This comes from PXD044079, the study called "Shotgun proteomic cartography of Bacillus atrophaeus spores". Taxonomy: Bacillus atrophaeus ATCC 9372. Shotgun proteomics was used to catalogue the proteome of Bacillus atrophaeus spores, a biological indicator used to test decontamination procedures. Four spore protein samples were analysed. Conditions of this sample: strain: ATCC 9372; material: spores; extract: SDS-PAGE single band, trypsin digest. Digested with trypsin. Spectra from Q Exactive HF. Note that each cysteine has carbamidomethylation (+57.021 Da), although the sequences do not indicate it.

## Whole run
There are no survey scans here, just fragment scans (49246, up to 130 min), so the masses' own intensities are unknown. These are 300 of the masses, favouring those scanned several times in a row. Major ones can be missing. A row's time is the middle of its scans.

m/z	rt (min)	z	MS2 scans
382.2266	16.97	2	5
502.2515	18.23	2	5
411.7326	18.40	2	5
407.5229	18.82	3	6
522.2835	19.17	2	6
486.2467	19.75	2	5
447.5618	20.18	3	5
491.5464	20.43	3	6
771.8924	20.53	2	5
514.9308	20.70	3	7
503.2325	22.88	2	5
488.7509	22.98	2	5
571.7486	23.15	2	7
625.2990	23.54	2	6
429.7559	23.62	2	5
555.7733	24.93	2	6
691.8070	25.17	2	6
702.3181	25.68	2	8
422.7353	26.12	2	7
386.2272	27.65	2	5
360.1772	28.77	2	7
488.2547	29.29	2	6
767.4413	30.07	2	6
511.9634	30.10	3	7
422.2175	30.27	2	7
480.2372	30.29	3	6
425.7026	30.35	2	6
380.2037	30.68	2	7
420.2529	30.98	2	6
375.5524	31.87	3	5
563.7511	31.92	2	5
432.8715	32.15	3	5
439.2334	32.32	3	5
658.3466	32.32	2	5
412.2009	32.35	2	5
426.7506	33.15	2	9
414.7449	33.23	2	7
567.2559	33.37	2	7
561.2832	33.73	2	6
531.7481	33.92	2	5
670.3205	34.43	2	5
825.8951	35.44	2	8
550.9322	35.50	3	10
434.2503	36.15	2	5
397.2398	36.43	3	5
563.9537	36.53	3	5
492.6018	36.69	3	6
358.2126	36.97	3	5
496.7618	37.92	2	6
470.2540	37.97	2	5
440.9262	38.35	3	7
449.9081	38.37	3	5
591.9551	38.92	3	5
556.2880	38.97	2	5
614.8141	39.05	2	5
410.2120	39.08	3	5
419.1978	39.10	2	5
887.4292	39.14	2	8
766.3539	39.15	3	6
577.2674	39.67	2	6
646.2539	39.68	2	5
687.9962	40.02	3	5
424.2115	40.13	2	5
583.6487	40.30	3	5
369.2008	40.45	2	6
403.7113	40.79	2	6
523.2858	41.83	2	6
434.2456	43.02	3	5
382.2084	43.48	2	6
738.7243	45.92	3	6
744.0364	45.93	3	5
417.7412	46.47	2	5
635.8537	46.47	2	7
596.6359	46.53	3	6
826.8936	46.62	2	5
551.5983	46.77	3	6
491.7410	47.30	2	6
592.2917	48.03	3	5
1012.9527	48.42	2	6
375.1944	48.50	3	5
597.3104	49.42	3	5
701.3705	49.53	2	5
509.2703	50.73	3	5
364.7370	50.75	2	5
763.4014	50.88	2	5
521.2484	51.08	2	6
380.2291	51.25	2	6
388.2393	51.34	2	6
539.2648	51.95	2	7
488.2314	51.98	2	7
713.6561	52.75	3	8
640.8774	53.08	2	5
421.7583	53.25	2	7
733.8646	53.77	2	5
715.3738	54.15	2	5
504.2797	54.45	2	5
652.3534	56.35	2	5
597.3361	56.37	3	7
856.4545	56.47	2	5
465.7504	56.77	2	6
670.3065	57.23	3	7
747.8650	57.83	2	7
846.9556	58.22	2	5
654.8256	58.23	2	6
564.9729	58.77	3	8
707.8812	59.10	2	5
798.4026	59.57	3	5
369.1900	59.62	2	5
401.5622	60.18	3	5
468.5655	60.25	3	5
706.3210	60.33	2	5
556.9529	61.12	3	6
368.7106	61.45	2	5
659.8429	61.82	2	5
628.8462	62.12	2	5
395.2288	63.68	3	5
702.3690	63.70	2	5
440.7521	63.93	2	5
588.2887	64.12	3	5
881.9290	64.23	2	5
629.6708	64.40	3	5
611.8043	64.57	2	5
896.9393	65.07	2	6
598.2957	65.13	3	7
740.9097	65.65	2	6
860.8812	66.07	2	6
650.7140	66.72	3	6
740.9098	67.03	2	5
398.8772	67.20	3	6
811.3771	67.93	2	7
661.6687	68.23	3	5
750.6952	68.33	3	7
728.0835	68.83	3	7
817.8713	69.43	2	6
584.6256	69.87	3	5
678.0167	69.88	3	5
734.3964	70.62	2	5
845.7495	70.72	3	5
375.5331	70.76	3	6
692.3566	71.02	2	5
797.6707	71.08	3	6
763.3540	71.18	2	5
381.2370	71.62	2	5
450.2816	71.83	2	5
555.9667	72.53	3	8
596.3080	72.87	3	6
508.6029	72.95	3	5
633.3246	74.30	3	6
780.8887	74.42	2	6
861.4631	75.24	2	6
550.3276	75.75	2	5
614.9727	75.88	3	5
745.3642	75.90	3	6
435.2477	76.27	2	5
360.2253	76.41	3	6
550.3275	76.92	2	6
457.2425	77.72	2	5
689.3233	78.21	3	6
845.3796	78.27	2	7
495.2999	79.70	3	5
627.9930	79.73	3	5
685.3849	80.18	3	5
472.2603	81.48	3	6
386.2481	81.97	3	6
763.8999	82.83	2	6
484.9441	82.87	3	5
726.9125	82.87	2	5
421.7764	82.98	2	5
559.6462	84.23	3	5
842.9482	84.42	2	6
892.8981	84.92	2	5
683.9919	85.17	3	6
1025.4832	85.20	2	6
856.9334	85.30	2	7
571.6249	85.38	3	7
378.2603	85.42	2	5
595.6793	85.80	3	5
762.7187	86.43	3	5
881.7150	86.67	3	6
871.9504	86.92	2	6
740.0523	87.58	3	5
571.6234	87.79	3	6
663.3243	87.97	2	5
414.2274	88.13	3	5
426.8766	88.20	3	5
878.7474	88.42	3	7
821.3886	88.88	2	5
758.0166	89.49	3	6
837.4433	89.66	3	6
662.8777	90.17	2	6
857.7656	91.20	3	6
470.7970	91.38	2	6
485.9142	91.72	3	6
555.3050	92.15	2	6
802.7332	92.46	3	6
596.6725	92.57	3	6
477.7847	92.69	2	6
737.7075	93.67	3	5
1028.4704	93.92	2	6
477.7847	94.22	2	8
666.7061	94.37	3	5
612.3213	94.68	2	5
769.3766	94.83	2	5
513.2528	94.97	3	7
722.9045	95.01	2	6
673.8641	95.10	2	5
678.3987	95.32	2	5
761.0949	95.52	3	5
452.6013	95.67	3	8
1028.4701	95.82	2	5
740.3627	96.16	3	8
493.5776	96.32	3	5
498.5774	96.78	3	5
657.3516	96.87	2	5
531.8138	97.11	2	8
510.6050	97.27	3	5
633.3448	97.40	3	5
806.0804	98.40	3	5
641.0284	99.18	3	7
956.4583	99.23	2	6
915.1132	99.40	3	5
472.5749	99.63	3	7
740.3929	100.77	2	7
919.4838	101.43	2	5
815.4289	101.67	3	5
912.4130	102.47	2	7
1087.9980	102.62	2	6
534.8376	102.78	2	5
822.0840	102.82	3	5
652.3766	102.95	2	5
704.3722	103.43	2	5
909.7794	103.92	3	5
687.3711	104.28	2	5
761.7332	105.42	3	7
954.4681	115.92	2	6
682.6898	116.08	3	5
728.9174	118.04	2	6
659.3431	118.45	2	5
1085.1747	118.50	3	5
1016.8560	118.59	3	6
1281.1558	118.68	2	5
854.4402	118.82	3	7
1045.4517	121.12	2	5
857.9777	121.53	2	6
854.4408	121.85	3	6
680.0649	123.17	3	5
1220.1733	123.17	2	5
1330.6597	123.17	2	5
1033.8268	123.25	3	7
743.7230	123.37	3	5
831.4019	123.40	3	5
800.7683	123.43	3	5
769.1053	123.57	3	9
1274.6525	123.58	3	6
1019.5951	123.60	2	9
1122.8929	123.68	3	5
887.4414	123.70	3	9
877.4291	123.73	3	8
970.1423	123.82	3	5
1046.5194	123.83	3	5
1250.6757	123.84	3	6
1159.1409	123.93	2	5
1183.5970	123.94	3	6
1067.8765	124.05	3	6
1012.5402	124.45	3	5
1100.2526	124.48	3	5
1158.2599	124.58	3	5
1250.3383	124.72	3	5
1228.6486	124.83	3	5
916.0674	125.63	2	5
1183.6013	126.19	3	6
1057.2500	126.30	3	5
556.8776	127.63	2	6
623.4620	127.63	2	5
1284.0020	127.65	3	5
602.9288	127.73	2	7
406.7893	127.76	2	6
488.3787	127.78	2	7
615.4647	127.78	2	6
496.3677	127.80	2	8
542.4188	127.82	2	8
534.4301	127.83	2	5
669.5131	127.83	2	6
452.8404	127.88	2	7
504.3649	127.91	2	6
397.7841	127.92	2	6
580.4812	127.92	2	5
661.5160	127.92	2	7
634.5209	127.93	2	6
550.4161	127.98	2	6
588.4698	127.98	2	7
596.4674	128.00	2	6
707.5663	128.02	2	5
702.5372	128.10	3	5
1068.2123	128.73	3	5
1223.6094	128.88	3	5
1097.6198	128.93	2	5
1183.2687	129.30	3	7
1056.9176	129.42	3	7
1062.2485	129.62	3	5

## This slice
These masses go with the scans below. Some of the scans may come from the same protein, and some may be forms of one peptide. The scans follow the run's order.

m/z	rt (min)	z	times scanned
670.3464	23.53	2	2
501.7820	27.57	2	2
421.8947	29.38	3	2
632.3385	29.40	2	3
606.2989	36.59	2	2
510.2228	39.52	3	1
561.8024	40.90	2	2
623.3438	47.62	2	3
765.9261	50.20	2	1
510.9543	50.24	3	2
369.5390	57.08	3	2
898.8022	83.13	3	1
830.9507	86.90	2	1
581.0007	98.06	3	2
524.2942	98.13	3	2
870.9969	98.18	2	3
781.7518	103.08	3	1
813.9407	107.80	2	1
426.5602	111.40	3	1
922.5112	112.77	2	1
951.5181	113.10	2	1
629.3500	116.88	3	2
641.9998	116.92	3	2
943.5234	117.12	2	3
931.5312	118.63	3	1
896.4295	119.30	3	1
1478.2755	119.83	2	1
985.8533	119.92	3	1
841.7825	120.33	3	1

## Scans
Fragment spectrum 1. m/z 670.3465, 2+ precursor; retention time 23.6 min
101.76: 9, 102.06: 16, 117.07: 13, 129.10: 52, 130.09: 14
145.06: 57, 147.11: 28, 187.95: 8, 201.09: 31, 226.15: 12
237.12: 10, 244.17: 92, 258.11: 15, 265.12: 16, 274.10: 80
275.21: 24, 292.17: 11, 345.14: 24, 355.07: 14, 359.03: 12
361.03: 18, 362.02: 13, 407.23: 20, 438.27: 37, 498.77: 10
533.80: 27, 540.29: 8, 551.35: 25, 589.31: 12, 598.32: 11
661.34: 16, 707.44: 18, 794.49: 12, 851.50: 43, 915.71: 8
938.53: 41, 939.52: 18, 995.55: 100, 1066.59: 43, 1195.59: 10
Best candidate: SGEAGSGSGVIYKK - very high, 99%
Fragment ions:
102.06	immonium E
117.07	a(2)
129.10	y(1)-H2O
130.09	y(1)-NH3
145.06	b(2)
147.11	y(1)
201.09	int. EA
258.11	int. GEA
274.10	b(3)
275.21	y(2)
292.17	int. YK
345.14	b(4)
438.27	y(3)
533.80	y(11) 2+
551.35	y(4)
589.31	y(12)-H2O 2+
598.32	y(12) 2+
661.34	precursor-H2O 2+
707.44	y(6)
794.49	y(7)
851.50	y(8)
938.53	y(9)
995.55	y(10)
1066.59	y(11)

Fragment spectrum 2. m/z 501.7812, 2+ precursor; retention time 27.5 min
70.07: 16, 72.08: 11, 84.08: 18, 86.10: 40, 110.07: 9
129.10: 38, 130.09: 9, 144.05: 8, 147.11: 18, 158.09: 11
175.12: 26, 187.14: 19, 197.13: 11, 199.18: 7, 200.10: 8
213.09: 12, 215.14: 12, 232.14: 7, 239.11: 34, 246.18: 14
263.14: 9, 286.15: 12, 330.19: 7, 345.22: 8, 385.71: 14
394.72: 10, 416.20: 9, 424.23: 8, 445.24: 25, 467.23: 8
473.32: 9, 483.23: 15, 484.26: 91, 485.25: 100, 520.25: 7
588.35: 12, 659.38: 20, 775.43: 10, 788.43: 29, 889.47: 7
Best candidate: LTEADKLGR - very high, 99%
Fragment ions:
84.08	immonium K-NH3
86.10	immonium L/I
158.09	y(1)-NH3
175.12	y(1)
187.14	a(2)
197.13	b(2)-H2O
215.14	b(2)
232.14	y(2)
330.19	y(6) 2+
345.22	y(3)
385.71	y(7)-H2O 2+
394.72	y(7) 2+
445.24	y(8) 2+
473.32	y(4)
588.35	y(5)
659.38	y(6)
788.43	y(7)
889.47	y(8)

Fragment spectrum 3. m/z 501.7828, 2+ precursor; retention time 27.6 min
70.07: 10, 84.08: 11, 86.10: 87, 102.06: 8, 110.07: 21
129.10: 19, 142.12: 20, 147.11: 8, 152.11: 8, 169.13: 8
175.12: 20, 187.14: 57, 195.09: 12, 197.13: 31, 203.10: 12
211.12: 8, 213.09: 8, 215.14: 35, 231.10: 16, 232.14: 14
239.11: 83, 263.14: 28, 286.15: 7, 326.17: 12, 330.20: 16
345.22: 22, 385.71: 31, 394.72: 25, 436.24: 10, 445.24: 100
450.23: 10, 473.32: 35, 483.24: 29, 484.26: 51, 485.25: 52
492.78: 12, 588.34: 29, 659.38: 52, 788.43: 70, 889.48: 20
Same precursor as scan 2 and at about the same time. Shared peaks include scan 2's y(4), y(5), y(6), y(6) 2+, y(7), y(7) 2+, y(8) and y(8) 2+.
Best candidate: LTEADKLGR - very high, 99%
Fragment ions:
84.08	immonium K-NH3
86.10	immonium L/I
102.06	immonium E
175.12	y(1)
187.14	a(2)
197.13	b(2)-H2O
203.10	int. TE-CO
213.09	int. TE-H2O
215.14	b(2)
231.10	int. TE
232.14	y(2)
326.17	b(3)-H2O
330.20	y(6) 2+
345.22	y(3)
385.71	y(7)-H2O 2+
394.72	y(7) 2+
436.24	y(8)-H2O 2+
445.24	y(8) 2+
473.32	y(4)
492.78	precursor-H2O 2+
588.34	y(5)
659.38	y(6)
788.43	y(7)
889.48	y(8)

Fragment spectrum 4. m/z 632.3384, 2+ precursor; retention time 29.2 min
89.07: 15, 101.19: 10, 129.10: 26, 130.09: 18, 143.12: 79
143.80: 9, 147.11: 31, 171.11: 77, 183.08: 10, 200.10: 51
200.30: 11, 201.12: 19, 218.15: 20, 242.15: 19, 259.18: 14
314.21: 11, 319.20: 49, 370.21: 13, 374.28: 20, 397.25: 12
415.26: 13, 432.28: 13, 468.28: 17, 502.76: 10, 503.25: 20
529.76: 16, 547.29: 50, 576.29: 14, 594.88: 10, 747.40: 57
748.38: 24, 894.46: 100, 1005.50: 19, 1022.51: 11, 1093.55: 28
Best candidate: AVAQFGNSDKVK - very high, 99%
Fragment ions:
129.10	y(1)-H2O
130.09	y(1)-NH3
143.12	a(2)
147.11	y(1)
171.11	b(2)
200.10	int. AQ
242.15	b(3)
370.21	b(4)
374.28	y(3)
502.76	y(9)-H2O 2+
503.25	y(9)-NH3 2+
547.29	y(10) 2+
747.40	y(7)
894.46	y(8)
1005.50	y(9)-NH3
1022.51	y(9)
1093.55	y(10)

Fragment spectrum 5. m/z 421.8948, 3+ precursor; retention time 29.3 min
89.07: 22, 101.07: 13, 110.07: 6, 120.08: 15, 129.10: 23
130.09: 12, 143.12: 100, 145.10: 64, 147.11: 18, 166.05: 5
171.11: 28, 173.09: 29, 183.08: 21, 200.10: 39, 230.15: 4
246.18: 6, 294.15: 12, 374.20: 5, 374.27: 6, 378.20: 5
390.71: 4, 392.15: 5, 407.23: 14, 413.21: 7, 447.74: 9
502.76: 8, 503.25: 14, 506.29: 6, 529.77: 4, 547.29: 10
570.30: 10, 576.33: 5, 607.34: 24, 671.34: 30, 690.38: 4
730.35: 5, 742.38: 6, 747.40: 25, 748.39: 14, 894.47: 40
The same neutral mass as scan 4, at another charge and at about the same time. Shared peaks include that scan's b(2), y(1), y(3), y(7), y(8) and y(10) 2+.
Best candidate: AVAQFGNSDKVK - very high, 99%
Fragment ions:
101.07	immonium Q
120.08	immonium F
129.10	y(1)-H2O
130.09	y(1)-NH3
143.12	a(2)
147.11	y(1)
171.11	b(2)
200.10	int. AQ
246.18	y(2)
374.20	y(7) 2+
374.27	y(3)
447.74	y(8) 2+
502.76	y(9)-H2O 2+
503.25	y(9)-NH3 2+
547.29	y(10) 2+
576.33	y(5)
690.38	y(6)
747.40	y(7)
894.47	y(8)
Probably mixed in: TATYLM(ox)K [z=2] - b(2) 173.09, y(2) 294.15, y(3) 407.23, y(4) 570.30, y(5) 671.34, y(6) 742.38

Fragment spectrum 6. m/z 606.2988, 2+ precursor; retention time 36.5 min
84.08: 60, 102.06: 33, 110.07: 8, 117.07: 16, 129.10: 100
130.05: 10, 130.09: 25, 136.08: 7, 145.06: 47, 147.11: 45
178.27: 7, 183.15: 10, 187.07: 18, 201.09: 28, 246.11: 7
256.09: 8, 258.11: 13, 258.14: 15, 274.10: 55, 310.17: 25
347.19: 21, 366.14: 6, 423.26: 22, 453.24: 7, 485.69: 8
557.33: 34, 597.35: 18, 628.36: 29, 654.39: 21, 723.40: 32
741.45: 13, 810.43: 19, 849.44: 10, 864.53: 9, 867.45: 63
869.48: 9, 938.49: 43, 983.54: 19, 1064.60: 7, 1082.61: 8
Compared with scan 1, this peptide measures about 128.10 Da lighter. The peaks in common include scan 1's b(2), b(3) and y(1). Moved by the same mass: scan 1's y(3) to 310.17 (y(2) here), y(4) to 423.26 (y(3) here), y(8) to 723.40 (y(7) here), y(9) to 810.43 (y(8) here), y(10) to 867.45 (y(9) here).
Best candidate: SGEAGSGSGVIYK - very high, 99%
Fragment ions:
84.08	immonium K-NH3
102.06	immonium E
117.07	a(2)
129.10	y(1)-H2O
130.09	y(1)-NH3
136.08	immonium Y
145.06	b(2)
147.11	y(1)
187.07	int. GE
201.09	int. EA
246.11	a(3)
256.09	b(3)-H2O
258.11	int. GEA
274.10	b(3)
310.17	y(2)
423.26	y(3)
723.40	y(7)
810.43	y(8)
849.44	y(9)-H2O
867.45	y(9)
938.49	y(10)
Probably mixed in: KVNQLAPIAEK [z=2] - y(3) 347.19, y(5) 557.33, y(6) 628.36, b(6) 654.39, y(7) 741.45, b(8) 864.53, y(9) 983.54, b(10) 1064.60

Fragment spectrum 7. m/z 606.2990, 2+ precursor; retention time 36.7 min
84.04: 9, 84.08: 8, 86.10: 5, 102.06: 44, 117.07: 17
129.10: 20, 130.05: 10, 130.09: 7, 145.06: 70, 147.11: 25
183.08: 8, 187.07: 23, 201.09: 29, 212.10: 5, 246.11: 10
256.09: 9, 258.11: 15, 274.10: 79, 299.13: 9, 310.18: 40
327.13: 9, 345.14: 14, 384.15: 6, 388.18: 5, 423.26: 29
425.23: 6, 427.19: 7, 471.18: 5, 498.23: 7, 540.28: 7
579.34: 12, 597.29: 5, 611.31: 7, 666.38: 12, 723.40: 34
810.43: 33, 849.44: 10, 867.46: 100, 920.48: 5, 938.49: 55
Same precursor as scan 6 and at about the same time. The peaks in common include that scan's b(3), y(1), y(2), y(3), y(7), y(8), y(9) and y(10).
Best candidate: SGEAGSGSGVIYK - very high, 99%
Fragment ions:
84.04	immonium E-H2O
84.08	immonium K-NH3
86.10	immonium L/I
102.06	immonium E
117.07	a(2)
129.10	y(1)-H2O
130.09	y(1)-NH3
145.06	b(2)
147.11	y(1)
183.08	int. EA-H2O
187.07	int. GE
201.09	int. EA
246.11	a(3)
256.09	b(3)-H2O
258.11	int. GEA
274.10	b(3)
310.18	y(2)
327.13	b(4)-H2O
345.14	b(4)
384.15	b(5)-H2O
423.26	y(3)
425.23	y(9)-H2O 2+
471.18	b(6)-H2O
579.34	y(5)
597.29	precursor-H2O 2+
666.38	y(6)
723.40	y(7)
810.43	y(8)
849.44	y(9)-H2O
867.46	y(9)
920.48	y(10)-H2O
938.49	y(10)

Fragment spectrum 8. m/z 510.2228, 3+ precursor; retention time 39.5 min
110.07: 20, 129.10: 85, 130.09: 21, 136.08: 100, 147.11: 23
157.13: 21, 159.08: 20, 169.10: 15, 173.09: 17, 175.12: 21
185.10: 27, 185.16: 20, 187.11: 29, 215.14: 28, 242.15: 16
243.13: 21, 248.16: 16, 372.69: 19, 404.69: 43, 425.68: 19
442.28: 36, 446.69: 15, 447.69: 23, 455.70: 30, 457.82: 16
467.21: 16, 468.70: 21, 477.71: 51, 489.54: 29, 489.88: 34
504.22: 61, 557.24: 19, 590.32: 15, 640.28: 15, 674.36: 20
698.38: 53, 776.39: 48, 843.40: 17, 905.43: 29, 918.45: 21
Best candidate: not identified

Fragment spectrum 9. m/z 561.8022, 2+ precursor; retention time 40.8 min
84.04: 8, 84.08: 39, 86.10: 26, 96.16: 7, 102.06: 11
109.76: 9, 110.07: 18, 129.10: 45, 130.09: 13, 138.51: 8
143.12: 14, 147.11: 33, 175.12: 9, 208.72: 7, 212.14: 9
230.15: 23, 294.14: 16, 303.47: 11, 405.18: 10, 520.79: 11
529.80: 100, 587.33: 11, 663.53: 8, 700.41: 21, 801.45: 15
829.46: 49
Best candidate: RPYLGIEM(ox)K - very high, 99%
Fragment ions:
84.04	immonium E-H2O
84.08	immonium K-NH3
86.10	immonium L/I
102.06	immonium E
129.10	y(1)-H2O
130.09	y(1)-NH3
147.11	y(1)
230.15	y(2)-CH4SO
294.14	y(2)
405.18	y(3)-H2O
529.80	precursor-CH4SO 2+
587.33	b(5)
700.41	b(6)
801.45	a(7)
829.46	b(7)

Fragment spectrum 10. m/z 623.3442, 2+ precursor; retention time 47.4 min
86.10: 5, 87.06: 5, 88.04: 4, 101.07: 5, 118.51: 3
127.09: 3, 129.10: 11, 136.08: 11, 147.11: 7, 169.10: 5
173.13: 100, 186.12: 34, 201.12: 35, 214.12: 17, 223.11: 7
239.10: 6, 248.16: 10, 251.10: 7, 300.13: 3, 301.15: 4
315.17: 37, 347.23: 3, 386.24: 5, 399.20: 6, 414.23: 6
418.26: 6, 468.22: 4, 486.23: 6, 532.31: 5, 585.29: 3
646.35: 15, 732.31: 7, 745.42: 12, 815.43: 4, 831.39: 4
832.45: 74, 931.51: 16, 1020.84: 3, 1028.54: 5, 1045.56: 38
Best candidate: TVNVSVNNAVTK - very high, 99%
Fragment ions:
87.06	immonium N
129.10	y(1)-H2O
147.11	y(1)
173.13	a(2)
186.12	int. VN-CO
201.12	b(2)
214.12	int. VN
248.16	y(2)
300.13	int. NNA
301.15	int. NVS
315.17	b(3)
347.23	y(3)
399.20	int. VNNA
414.23	b(4)
418.26	y(4)
532.31	y(5)
646.35	y(6)
745.42	y(7)
815.43	y(8)-NH3
832.45	y(8)
931.51	y(9)
1028.54	y(10)-NH3
1045.56	y(10)

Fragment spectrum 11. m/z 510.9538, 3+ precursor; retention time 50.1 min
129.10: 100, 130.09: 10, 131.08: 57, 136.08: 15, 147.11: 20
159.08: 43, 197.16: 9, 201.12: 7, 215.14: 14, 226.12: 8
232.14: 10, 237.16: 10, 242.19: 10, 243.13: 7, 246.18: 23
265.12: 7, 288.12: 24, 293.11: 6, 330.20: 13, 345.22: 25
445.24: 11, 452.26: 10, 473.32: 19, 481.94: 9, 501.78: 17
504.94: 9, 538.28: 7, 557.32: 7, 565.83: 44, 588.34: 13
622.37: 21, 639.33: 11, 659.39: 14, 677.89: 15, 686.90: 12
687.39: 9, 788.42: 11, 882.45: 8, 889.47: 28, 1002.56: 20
Against scan 3, this peptide measures about 528.29 Da heavier. Shared peaks include that scan's y(3), y(4), y(5), y(6), y(6) 2+, y(7), y(8) and y(8) 2+.
Best candidate: SAEIKLTEADKLGR - very high, 99%
Fragment ions:
131.08	a(2)
159.08	b(2)
215.14	int. LT
232.14	y(2)
237.16	y(4) 2+
242.19	int. IK
243.13	int. EI
288.12	b(3)
330.20	y(6) 2+
345.22	y(3)
445.24	y(8) 2+
473.32	y(4)
481.94	y(13) 3+
501.78	y(9) 2+
504.94	precursor-H2O 3+
557.32	y(10)-NH3 2+
565.83	y(10) 2+
588.34	y(5)
622.37	y(11) 2+
659.39	y(6)
677.89	y(12)-H2O 2+
686.90	y(12) 2+
788.42	y(7)
889.47	y(8)
1002.56	y(9)

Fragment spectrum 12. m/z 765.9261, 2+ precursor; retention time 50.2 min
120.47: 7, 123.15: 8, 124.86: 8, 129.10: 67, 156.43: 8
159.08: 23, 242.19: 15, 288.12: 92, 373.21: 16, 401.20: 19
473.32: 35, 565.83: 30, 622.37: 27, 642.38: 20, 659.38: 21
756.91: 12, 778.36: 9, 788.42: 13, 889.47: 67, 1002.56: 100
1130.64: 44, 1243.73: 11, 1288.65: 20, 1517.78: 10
The same neutral mass as scan 11, in a different charge state and at about the same time. Recurring here: scan 11's b(3), y(4), y(6), y(7), y(8), y(9), y(10) 2+ and y(11) 2+.
Best candidate: SAEIKLTEADKLGR - very high, 99%
Fragment ions:
159.08	b(2)
242.19	int. IK
288.12	b(3)
373.21	a(4)
401.20	b(4)
473.32	y(4)
565.83	y(10) 2+
622.37	y(11) 2+
642.38	b(6)
659.38	y(6)
756.91	precursor-H2O 2+
788.42	y(7)
889.47	y(8)
1002.56	y(9)
1130.64	y(10)
1243.73	y(11)

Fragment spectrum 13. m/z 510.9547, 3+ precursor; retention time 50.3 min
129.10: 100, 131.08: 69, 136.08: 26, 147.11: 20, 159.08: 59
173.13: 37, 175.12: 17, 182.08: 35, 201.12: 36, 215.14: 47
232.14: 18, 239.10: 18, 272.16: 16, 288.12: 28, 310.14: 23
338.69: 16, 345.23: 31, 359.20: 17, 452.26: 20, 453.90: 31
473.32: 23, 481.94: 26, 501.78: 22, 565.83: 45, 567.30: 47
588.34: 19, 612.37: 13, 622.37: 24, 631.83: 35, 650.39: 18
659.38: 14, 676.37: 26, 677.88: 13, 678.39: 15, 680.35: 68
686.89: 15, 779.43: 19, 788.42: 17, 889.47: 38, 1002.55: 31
Same precursor as scan 11 and at about the same time. Recurring here: that scan's y(7), y(8), y(9), y(9) 2+, y(10) 2+, y(11) 2+, y(12) 2+ and y(13) 3+.
Best candidate: SAEIKLTEADKLGR - very high, 99%
Fragment ions:
131.08	a(2)
159.08	b(2)
175.12	y(1)
215.14	int. LT
232.14	y(2)
288.12	b(3)
345.23	y(3)
473.32	y(4)
481.94	y(13) 3+
501.78	y(9) 2+
565.83	y(10) 2+
588.34	y(5)
622.37	y(11) 2+
659.38	y(6)
677.88	y(12)-H2O 2+
678.39	y(12)-H2O 2+ iso1
686.89	y(12) 2+
788.42	y(7)
889.47	y(8)
1002.55	y(9)

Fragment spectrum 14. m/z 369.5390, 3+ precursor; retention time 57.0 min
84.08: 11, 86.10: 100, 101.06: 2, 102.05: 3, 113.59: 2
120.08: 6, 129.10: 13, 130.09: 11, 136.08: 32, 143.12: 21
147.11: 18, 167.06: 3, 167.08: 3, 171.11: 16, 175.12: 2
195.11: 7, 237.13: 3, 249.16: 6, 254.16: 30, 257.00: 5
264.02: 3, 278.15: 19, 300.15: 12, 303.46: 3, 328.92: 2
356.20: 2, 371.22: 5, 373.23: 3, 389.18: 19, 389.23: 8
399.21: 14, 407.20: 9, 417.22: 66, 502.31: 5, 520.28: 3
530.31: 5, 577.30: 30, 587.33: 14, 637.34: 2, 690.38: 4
Compared with scan 9, this peptide measures about 15.99 Da lighter. The peaks in common include that scan's b(5) and y(1). Shifted by that mass: that scan's y(2) to 278.15.
Best candidate: RPYLGIEMK - very high, 99%
Fragment ions:
84.08	immonium K-NH3
86.10	immonium L/I
102.05	immonium E
129.10	y(1)-H2O
130.09	y(1)-NH3
136.08	immonium Y
143.12	int. LG-CO
147.11	y(1)
171.11	int. LG
237.13	b(2)-NH3
254.16	b(2)
278.15	y(2)
300.15	int. GIE
389.18	y(3)-H2O
389.23	a(3)
399.21	b(3)-H2O
407.20	y(3)
417.22	b(3)
502.31	a(4)
520.28	y(4)
530.31	b(4)
577.30	y(5)
587.33	b(5)
690.38	y(6)

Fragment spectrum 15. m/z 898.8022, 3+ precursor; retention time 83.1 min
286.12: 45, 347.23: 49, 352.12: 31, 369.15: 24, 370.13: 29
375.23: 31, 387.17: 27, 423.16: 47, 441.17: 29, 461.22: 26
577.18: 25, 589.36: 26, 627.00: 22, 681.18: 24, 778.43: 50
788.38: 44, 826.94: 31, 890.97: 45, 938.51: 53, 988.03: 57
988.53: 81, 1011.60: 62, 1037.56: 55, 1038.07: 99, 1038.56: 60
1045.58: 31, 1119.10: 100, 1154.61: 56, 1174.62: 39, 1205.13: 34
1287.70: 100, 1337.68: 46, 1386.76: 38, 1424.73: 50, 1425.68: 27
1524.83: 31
Best candidate: NGNTAYVVTNHHVIEGASQIEISLK - very high, 99%
Fragment ions:
286.12	b(3)
347.23	y(3)
369.15	b(4)-H2O
370.13	b(4)-NH3
387.17	b(4)
441.17	b(5)-NH3
589.36	y(5)
938.51	y(17) 2+
988.03	y(18) 2+
988.53	y(18) 2+ iso1
1037.56	y(19) 2+
1038.07	y(19) 2+ iso1
1045.58	y(10)
1119.10	y(20) 2+
1154.61	y(21) 2+
1174.62	y(11)
1205.13	y(22) 2+
1287.70	y(12)
1386.76	y(13)

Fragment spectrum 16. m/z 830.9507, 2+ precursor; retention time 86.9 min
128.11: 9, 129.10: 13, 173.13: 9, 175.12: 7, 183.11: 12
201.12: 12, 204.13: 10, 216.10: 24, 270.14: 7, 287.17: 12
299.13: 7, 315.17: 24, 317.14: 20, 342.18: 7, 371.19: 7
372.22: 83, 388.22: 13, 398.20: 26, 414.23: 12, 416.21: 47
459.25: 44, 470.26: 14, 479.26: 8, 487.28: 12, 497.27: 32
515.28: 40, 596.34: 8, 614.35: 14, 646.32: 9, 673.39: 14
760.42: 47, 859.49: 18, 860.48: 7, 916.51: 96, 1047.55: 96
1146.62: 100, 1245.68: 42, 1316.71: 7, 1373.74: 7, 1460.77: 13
Best candidate: VTSGAVVMGVSTLSPAGK - very high, 99%
Fragment ions:
129.10	y(1)-H2O
173.13	a(2)
183.11	b(2)-H2O
201.12	b(2)
204.13	y(2)
216.10	int. SGA
270.14	b(3)-H2O
315.17	int. SGAV
317.14	int. TSGA
372.22	y(4)
388.22	a(5)
398.20	b(5)-H2O
416.21	b(5)
459.25	y(5)
487.28	a(6)
497.27	b(6)-H2O
515.28	b(6)
596.34	b(7)-H2O
614.35	b(7)
673.39	y(7)
760.42	y(8)
859.49	y(9)
916.51	y(10)
1047.55	y(11)
1146.62	y(12)
1245.68	y(13)
1316.71	y(14)
1373.74	y(15)
1460.77	y(16)

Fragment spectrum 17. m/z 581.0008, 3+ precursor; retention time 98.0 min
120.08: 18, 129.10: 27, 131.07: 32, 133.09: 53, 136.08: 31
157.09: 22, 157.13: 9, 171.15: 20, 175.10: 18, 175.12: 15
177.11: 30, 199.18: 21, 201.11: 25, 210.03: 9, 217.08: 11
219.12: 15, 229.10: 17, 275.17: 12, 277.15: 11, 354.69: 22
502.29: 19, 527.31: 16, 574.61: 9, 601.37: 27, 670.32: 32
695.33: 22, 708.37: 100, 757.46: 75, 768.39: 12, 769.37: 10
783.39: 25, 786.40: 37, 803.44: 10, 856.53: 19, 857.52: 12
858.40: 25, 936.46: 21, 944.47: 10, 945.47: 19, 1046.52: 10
Best candidate: VVSNVSEAVVGVVNIQK - high, 90%
Fragment ions:
129.10	y(1)-H2O
171.15	a(2)
275.17	y(2)
502.29	y(4)
601.37	y(5)
757.46	y(7)
768.39	b(8)-H2O
769.37	b(8)-NH3
786.40	b(8)
856.53	y(8)

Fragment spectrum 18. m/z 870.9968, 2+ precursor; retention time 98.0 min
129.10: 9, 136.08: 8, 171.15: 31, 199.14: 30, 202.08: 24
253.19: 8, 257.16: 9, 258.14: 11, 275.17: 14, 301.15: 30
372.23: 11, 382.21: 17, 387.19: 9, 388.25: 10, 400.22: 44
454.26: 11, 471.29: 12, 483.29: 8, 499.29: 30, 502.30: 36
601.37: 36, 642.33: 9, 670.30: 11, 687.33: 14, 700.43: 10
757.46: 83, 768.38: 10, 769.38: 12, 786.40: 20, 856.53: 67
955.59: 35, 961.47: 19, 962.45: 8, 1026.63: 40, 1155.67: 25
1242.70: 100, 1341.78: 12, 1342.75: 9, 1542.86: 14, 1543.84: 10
Same neutral mass as scan 17, at another charge and at about the same time. The peaks in common include that scan's b(8), y(2), y(4), y(5), y(7) and y(8).
Best candidate: VVSNVSEAVVGVVNIQK - very high, 99%
Fragment ions:
129.10	y(1)-H2O
171.15	a(2)
199.14	b(2)
202.08	int. SN
257.16	y(2)-H2O
258.14	y(2)-NH3
275.17	y(2)
301.15	int. VSN
372.23	a(4)
382.21	b(4)-H2O
387.19	int. VSEA
388.25	y(3)
400.22	b(4)
471.29	a(5)
499.29	b(5)
502.30	y(4)
601.37	y(5)
700.43	y(6)
757.46	y(7)
768.38	b(8)-H2O
769.38	b(8)-NH3
786.40	b(8)
856.53	y(8)
955.59	y(9)
1026.63	y(10)
1155.67	y(11)
1242.70	y(12)
1341.78	y(13)
1542.86	y(15)

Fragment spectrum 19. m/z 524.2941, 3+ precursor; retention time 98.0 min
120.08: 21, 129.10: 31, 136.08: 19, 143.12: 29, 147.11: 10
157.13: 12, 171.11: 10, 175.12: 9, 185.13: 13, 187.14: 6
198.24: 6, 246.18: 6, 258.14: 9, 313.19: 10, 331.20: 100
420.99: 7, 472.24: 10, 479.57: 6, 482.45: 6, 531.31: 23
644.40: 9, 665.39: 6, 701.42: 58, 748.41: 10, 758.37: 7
Best candidate: IAESAVEGIGLSIPSK - high, 90%
Fragment ions:
129.10	y(1)-H2O
143.12	int. AV-CO
147.11	y(1)
157.13	a(2)
171.11	int. AV
185.13	b(2)
258.14	int. SAV
313.19	y(3)-H2O
331.20	y(3)
472.24	b(5)
531.31	y(5)
644.40	y(6)
701.42	y(7)

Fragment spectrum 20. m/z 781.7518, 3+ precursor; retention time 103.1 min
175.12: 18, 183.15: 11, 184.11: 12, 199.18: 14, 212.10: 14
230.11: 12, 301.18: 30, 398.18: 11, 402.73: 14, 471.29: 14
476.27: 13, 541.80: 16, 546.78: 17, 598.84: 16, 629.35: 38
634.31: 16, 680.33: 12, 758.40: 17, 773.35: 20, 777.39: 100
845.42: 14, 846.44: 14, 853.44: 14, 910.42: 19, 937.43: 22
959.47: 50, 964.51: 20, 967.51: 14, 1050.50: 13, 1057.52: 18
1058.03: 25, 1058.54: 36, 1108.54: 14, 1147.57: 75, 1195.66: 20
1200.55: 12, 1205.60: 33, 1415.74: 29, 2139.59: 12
Best candidate: KTPLNIHFMLPSSVPAASFER via the M+1 peak - high, 90%
Fragment ions:
175.12	y(1)
212.10	int. AAS-H2O
230.11	int. AAS
402.73	b(7) 2+
476.27	b(8) 2+
541.80	b(9) 2+
680.33	y(6)
777.39	y(7)
1050.50	y(10)
1147.57	y(11)
1195.66	b(10)

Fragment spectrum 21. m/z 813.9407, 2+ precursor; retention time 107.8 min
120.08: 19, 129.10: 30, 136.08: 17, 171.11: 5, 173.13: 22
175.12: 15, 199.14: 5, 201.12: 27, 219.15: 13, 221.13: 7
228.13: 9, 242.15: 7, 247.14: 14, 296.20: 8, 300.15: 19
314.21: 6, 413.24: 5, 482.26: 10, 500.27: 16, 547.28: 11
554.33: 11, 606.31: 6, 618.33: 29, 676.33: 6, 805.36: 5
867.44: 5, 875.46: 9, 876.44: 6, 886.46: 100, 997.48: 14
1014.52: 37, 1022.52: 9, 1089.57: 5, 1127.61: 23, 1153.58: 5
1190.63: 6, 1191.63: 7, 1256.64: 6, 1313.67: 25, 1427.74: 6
Best candidate: SLLGEIQPLEGSVER - very high, 99%
Fragment ions:
171.11	int. LG
173.13	a(2)
175.12	y(1)
201.12	b(2)
242.15	int. IQ
296.20	b(3)-H2O
300.15	int. LGE
314.21	b(3)
413.24	int. LLGE
482.26	b(5)-H2O
500.27	b(5)
547.28	y(5)
676.33	y(6)
886.46	y(8)
997.48	y(9)-NH3
1014.52	y(9)
1127.61	y(10)
1256.64	y(11)
1313.67	y(12)

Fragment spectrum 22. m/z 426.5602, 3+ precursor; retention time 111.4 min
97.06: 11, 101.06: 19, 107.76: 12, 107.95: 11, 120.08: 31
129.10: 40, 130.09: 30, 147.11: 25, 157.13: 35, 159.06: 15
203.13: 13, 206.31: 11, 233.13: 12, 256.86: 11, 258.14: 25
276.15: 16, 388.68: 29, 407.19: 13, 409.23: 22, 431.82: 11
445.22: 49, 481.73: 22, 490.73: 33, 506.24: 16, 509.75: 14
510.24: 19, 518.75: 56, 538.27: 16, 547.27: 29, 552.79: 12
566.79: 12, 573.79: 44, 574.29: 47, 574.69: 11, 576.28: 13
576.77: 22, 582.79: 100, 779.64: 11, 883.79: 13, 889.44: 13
Best candidate: LAIPVIEDLEK and a calcium ion in place of two protons (+37.947 Da), position not fixed by the fragments - high, 90%
Fragment ions:
129.10	y(1)-H2O
130.09	y(1)-NH3
147.11	y(1)
157.13	a(2)
258.14	y(2)-H2O
276.15	y(2)
481.73	y(8)-H2O 2+
490.73	y(8) 2+
538.27	y(9)-H2O 2+
547.27	y(9) 2+
573.79	y(10)-H2O 2+
574.29	y(10)-NH3 2+
582.79	y(10) 2+

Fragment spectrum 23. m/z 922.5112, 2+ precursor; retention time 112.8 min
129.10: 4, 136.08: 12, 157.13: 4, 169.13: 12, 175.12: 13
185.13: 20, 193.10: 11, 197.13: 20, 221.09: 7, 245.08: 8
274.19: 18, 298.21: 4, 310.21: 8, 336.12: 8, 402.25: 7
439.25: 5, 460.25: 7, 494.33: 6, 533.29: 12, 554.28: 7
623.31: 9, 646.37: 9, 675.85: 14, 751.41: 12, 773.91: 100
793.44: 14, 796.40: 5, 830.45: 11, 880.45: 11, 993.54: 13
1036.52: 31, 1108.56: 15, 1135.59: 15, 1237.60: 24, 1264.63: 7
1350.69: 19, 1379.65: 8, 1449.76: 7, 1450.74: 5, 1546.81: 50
Best candidate: LAIPVIEDLEKYGEVR - very high, 99%
Fragment ions:
136.08	immonium Y
157.13	a(2)
169.13	int. PV-CO
175.12	y(1)
185.13	b(2)
197.13	int. PV
245.08	int. ED
274.19	y(2)
298.21	b(3)
310.21	int. IPV
439.25	int. PVIE
460.25	y(4)
494.33	b(5)
554.28	int. PVIED
623.31	y(5)
675.85	y(11) 2+
751.41	y(6)
773.91	y(13) 2+
830.45	y(14) 2+
880.45	y(7)
993.54	y(8)
1108.56	y(9)
1237.60	y(10)
1350.69	y(11)
1449.76	y(12)
1546.81	y(13)
Probably mixed in: GYDEDEVNEFLMQVR [z=2] - b(2) 221.09, b(3) 336.12, y(3) 402.25, y(4) 533.29, y(5) 646.37, y(6) 793.44, y(8) 1036.52, y(9) 1135.59, y(10) 1264.63, y(11) 1379.65

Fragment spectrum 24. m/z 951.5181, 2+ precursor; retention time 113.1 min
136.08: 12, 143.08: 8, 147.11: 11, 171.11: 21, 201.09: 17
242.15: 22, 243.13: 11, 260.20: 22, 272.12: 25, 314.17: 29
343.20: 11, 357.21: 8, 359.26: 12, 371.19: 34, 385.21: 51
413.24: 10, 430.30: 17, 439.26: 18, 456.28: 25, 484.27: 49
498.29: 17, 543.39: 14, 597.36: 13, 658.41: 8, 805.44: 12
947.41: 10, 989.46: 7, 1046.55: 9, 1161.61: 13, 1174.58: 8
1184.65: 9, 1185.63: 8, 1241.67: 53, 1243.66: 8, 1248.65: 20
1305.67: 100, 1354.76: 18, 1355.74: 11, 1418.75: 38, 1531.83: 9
Best candidate: VAAELIGSDQLM(ox)DLAVLK - very high, 99%
Fragment ions:
143.08	int. AA
147.11	y(1)
171.11	b(2)
201.09	int. AE
242.15	b(3)
243.13	int. EL
260.20	y(2)
272.12	int. AAE
314.17	int. AEL
343.20	a(4)
359.26	y(3)
371.19	b(4)
385.21	int. AAEL
413.24	int. ELIG
430.30	y(4)
456.28	a(5)
484.27	b(5)
543.39	y(5)
597.36	b(6)
658.41	y(6)
805.44	y(7)
1161.61	y(10)
1184.65	y(11)-CH4SO
1241.67	y(12)-CH4SO
1248.65	y(11)
1305.67	y(12)
1354.76	y(13)-CH4SO
1418.75	y(13)
1531.83	y(14)

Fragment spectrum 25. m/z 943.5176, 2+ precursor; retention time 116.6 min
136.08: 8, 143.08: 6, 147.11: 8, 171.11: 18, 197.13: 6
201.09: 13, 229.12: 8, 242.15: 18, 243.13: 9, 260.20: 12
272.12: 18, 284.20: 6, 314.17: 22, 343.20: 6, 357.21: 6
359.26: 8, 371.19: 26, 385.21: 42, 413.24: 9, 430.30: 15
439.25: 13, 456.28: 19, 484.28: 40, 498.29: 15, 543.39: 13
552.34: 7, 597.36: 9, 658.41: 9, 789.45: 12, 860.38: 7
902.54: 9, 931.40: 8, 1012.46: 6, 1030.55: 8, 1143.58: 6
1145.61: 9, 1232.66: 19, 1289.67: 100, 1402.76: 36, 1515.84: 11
Relative to scan 24, this peptide measures about 16.00 Da lighter. Recurring here: scan 24's b(5), b(6), y(1), y(2), y(3), y(4), y(5) and y(6). Moved by the same mass: that scan's y(7) to 789.45, y(10) to 1145.61, y(11) to 1232.66, y(12) to 1289.67, y(13) to 1402.76.
Best candidate: VAAELIGSDQLMDLAVLK - very high, 99%
Fragment ions:
143.08	int. AA
147.11	y(1)
171.11	b(2)
201.09	int. AE
229.12	int. DL
242.15	b(3)
243.13	int. EL
260.20	y(2)
272.12	int. AAE
284.20	int. LIG
314.17	int. AEL
343.20	a(4)
359.26	y(3)
371.19	b(4)
385.21	int. AAEL
413.24	int. ELIG
430.30	y(4)
456.28	a(5)
484.28	b(5)
543.39	y(5)
597.36	b(6)
658.41	y(6)
789.45	y(7)
902.54	y(8)
1145.61	y(10)
1232.66	y(11)
1289.67	y(12)
1402.76	y(13)
1515.84	y(14)

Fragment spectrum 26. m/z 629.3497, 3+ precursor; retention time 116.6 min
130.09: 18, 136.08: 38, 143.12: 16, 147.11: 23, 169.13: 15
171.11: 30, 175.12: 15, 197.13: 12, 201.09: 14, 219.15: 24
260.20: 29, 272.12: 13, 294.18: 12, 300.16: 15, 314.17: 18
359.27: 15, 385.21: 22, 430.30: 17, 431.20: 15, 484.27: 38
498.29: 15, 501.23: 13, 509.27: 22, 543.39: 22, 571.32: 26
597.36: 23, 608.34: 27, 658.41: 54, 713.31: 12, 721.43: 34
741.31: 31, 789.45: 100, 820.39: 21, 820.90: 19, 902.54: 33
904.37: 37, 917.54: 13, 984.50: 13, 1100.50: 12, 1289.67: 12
The same neutral mass as scan 25, at another charge and at about the same time. The peaks in common include that scan's y(2), y(3), y(4), y(5), y(6), y(7), y(8) and y(12).
Best candidate: VAAELIGSDQLMDLAVLK - very high, 98%
Fragment ions:
130.09	y(1)-NH3
143.12	a(2)
147.11	y(1)
171.11	b(2)
201.09	int. AE
260.20	y(2)
272.12	int. AAE
300.16	int. DLA
314.17	int. AEL
359.27	y(3)
385.21	int. AAEL
430.30	y(4)
431.20	int. MDLA
484.27	b(5)
543.39	y(5)
597.36	b(6)
658.41	y(6)
789.45	y(7)
902.54	y(8)
984.50	b(10)
1289.67	y(12)

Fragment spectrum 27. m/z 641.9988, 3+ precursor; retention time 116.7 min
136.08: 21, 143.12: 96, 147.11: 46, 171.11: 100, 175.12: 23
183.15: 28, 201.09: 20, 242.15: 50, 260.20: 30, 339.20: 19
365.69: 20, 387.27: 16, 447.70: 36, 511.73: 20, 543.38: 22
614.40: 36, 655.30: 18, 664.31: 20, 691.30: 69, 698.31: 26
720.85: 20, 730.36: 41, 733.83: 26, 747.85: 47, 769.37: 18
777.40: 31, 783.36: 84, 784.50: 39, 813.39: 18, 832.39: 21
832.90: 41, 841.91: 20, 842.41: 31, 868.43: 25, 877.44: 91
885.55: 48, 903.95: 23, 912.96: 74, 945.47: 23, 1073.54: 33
Relative to scan 26, the neutral mass is about 37.95 Da heavier. Shared peaks include that scan's b(2), y(1), y(2) and y(5).
Best candidate: VAAELIGSDQLMDLAVLK, carrying a calcium ion in place of two protons (+37.947 Da) at an undetermined site - high, 90%
Fragment ions:
143.12	a(2)
147.11	y(1)
171.11	b(2)
201.09	int. AE
242.15	b(3)
260.20	y(2)
543.38	y(5)
655.30	y(12)-H2O 2+
664.31	y(12) 2+
720.85	y(13) 2+
777.40	y(14) 2+
841.91	y(15) 2+
868.43	y(16)-H2O 2+
877.44	y(16) 2+
903.95	y(17)-H2O 2+
912.96	y(17) 2+

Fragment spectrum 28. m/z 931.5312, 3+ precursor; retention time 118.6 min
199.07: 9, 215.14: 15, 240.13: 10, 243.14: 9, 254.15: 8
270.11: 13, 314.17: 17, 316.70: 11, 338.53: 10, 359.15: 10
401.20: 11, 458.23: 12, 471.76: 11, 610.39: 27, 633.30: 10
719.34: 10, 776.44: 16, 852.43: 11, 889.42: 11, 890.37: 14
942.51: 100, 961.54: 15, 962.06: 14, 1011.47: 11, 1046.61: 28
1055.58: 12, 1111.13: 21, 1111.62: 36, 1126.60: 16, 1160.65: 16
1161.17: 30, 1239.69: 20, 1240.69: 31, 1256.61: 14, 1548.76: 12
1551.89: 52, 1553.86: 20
Best candidate: IAESAVEGIGLSIPSKLAIPVIEDLEK via the M+1 peak - high, 90%
Fragment ions:
314.17	b(3)
359.15	int. AESA
401.20	b(4)
471.76	y(8) 2+
610.39	int. PSKLAI
633.30	y(5)
776.44	y(14) 2+
852.43	b(9)-H2O
942.51	y(8)
961.54	y(18) 2+
1046.61	y(20) 2+
1055.58	y(9)
1111.13	y(21) 2+
1111.62	y(21) 2+ iso1
1160.65	y(22) 2+
1239.69	y(24) 2+
1240.69	b(13)
1551.89	y(14)

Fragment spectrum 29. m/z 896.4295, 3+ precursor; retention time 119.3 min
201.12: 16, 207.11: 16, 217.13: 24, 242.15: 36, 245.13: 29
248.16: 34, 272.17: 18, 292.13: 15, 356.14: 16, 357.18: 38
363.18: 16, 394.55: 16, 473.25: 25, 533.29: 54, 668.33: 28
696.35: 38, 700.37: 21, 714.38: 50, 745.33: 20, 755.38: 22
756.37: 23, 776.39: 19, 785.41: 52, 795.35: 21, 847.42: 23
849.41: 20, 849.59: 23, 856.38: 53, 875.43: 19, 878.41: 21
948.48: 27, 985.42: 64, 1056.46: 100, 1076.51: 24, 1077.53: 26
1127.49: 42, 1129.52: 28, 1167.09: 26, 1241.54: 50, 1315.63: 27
Best candidate: AGLDPFLAYQLGSLNAAECYGLDTK - high, 90%
Fragment ions:
201.12	int. SL
217.13	int. PF-CO
242.15	b(3)
245.13	int. PF
248.16	y(2)
292.13	int. YQ
357.18	b(4)
363.18	y(3)
533.29	y(5)
696.35	y(6)
714.38	b(7)
785.41	b(8)
856.38	y(7)
948.48	b(9)
985.42	y(8)
1056.46	y(9)
1127.49	y(10)
1241.54	y(11)

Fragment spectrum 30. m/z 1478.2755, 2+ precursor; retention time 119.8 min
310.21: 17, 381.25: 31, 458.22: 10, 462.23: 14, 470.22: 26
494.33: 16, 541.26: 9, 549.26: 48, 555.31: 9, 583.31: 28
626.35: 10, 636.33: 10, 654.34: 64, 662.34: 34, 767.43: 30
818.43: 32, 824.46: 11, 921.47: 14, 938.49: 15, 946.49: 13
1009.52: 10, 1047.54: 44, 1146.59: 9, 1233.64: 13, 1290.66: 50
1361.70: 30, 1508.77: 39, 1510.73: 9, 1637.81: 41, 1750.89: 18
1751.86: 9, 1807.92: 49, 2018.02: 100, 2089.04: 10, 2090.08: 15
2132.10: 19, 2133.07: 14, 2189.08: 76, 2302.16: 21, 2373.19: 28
Best candidate: SGEPVIAIGNPLGLEFAGSVTQGVISGTER - very high, 99%
Fragment ions:
310.21	int. PVI
381.25	int. PVIA
462.23	y(4)
470.22	b(5)
494.33	int. PVIAI
549.26	y(5)
555.31	a(6)
583.31	b(6)
626.35	a(7)
636.33	b(7)-H2O
654.34	b(7)
662.34	y(6)
767.43	b(8)
818.43	y(8)
824.46	b(9)
921.47	b(10)-NH3
938.49	b(10)
946.49	y(9)
1009.52	y(20) 2+
1047.54	y(10)
1146.59	y(11)
1233.64	y(12)
1290.66	y(13)
1361.70	y(14)
1508.77	y(15)
1637.81	y(16)
1750.89	y(17)
1807.92	y(18)
2018.02	y(20)
2132.10	y(21)
2189.08	y(22)
2302.16	y(23)

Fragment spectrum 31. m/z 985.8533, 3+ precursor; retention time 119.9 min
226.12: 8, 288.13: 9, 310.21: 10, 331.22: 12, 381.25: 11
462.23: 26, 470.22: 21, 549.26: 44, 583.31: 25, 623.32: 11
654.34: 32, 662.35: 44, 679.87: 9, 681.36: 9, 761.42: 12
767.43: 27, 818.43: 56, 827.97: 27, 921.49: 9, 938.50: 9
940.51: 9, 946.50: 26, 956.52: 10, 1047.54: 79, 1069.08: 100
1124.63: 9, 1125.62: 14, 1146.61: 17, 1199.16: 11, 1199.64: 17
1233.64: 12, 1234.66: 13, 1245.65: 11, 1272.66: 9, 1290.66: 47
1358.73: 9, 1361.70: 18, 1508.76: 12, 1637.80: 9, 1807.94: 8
The same neutral mass as scan 30, in a different charge state and at about the same time. Shared peaks include scan 30's y(9), y(10), y(11), y(12), y(13), y(14), y(15) and y(16).
Best candidate: SGEPVIAIGNPLGLEFAGSVTQGVISGTER - very high, 99%
Fragment ions:
310.21	int. PVI
381.25	int. PVIA
462.23	y(4)
470.22	b(5)
549.26	y(5)
583.31	b(6)
654.34	b(7)
662.35	y(6)
681.36	y(14) 2+
761.42	y(7)
767.43	b(8)
818.43	y(8)
938.50	b(10)
946.50	y(9)
1047.54	y(10)
1146.61	y(11)
1233.64	y(12)
1234.66	y(25)-H2O 2+
1272.66	y(13)-H2O
1290.66	y(13)
1361.70	y(14)
1508.76	y(15)
1637.80	y(16)

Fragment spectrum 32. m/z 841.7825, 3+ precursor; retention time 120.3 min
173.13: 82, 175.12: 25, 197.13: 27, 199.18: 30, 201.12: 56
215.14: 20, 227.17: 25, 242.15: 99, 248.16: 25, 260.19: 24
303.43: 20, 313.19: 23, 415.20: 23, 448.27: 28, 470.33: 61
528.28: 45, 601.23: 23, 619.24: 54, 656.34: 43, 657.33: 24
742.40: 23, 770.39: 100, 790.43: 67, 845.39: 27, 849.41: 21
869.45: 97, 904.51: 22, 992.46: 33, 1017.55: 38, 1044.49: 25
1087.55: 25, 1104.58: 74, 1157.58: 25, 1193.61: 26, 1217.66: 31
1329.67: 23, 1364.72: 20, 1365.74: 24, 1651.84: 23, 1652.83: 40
Best candidate: GAIAPGYDADLLFISNIENVSITK via the M+2 peak - high, 90%
Fragment ions:
242.15	b(3)
248.16	y(2)
313.19	b(4)
448.27	y(4)
790.43	y(7)
1017.55	y(9)
1044.49	b(11)
1087.55	y(10)-NH3
1104.58	y(10)
1157.58	b(12)
1217.66	y(11)
1364.72	y(12)

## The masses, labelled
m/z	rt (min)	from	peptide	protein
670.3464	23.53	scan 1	SGEAGSGSGVIYKK	Membrane serine protease Do (A0ABN3ZEK9)
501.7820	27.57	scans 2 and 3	LTEADKLGR	Membrane serine protease Do (A0ABN3ZEK9)
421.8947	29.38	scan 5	AVAQFGNSDKVK	Membrane serine protease Do (A0ABN3ZEK9)
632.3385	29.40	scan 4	AVAQFGNSDKVK	Membrane serine protease Do (A0ABN3ZEK9)
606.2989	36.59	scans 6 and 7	SGEAGSGSGVIYK	Membrane serine protease Do (A0ABN3ZEK9)
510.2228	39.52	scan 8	no label	-
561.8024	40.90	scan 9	RPYLGIEM(ox)K	Membrane serine protease Do (A0ABN3ZEK9)
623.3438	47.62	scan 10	TVNVSVNNAVTK	Membrane serine protease Do (A0ABN3ZEK9)
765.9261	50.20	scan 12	SAEIKLTEADKLGR	Membrane serine protease Do (A0ABN3ZEK9)
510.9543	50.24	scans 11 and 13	SAEIKLTEADKLGR	Membrane serine protease Do (A0ABN3ZEK9)
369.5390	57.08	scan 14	RPYLGIEMK	Membrane serine protease Do (A0ABN3ZEK9)
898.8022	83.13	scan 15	NGNTAYVVTNHHVIEGASQIEISLK	Membrane serine protease Do (A0ABN3ZEK9)
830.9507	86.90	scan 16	VTSGAVVMGVSTLSPAGK	Membrane serine protease Do (A0ABN3ZEK9)
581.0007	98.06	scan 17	VVSNVSEAVVGVVNIQK	Membrane serine protease Do (A0ABN3ZEK9)
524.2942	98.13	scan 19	IAESAVEGIGLSIPSK	Membrane serine protease Do (A0ABN3ZEK9)
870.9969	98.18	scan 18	VVSNVSEAVVGVVNIQK	Membrane serine protease Do (A0ABN3ZEK9)
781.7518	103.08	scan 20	KTPLNIHFMLPSSVPAASFER via the M+1 peak	ade
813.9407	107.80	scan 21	SLLGEIQPLEGSVER	ABC efflux transporter ATP-binding protein (A0ABN3Z5I5)
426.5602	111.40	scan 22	LAIPVIEDLEK with a calcium ion in place of two protons (+37.947 Da) (unlocalised)	Membrane serine protease Do (A0ABN3ZEK9)
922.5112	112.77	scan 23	LAIPVIEDLEKYGEVR	Membrane serine protease Do (A0ABN3ZEK9)
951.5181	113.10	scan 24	VAAELIGSDQLM(ox)DLAVLK	Membrane serine protease Do (A0ABN3ZEK9)
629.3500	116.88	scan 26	VAAELIGSDQLMDLAVLK	Membrane serine protease Do (A0ABN3ZEK9)
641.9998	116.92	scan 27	VAAELIGSDQLMDLAVLK with a calcium ion in place of two protons (+37.947 Da); the site is not settled	Membrane serine protease Do (A0ABN3ZEK9)
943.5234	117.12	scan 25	VAAELIGSDQLMDLAVLK	Membrane serine protease Do (A0ABN3ZEK9)
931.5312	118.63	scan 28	IAESAVEGIGLSIPSKLAIPVIEDLEK via the M+1 peak	Membrane serine protease Do (A0ABN3ZEK9)
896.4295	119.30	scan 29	AGLDPFLAYQLGSLNAAECYGLDTK	ade
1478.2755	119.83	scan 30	SGEPVIAIGNPLGLEFAGSVTQGVISGTER	Membrane serine protease Do (A0ABN3ZEK9)
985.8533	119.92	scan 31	SGEPVIAIGNPLGLEFAGSVTQGVISGTER	Membrane serine protease Do (A0ABN3ZEK9)
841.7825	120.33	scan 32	GAIAPGYDADLLFISNIENVSITK via the M+2 peak	ade

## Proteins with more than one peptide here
- Scans 1, 2, 3, 4, 5, 6, 7, 9, 10, 11, 12, 13, 14, 15, 16, 17, 18, 19, 22, 23, 24, 25, 26, 27, 28, 30 and 31: 16 peptides of Membrane serine protease Do (BATR1942_18270, A0ABN3ZEK9). These scans cover residues 67-95, 102-140, 145-162, 170-211, 260-300, 320-337 and 385-398 of its 398 residues.
- Scans 20, 29 and 32: 3 peptides of Adenine deaminase (ade, A0ABM5LVW2). These scans cover residues 125-145 and 293-341 of its 575 residues.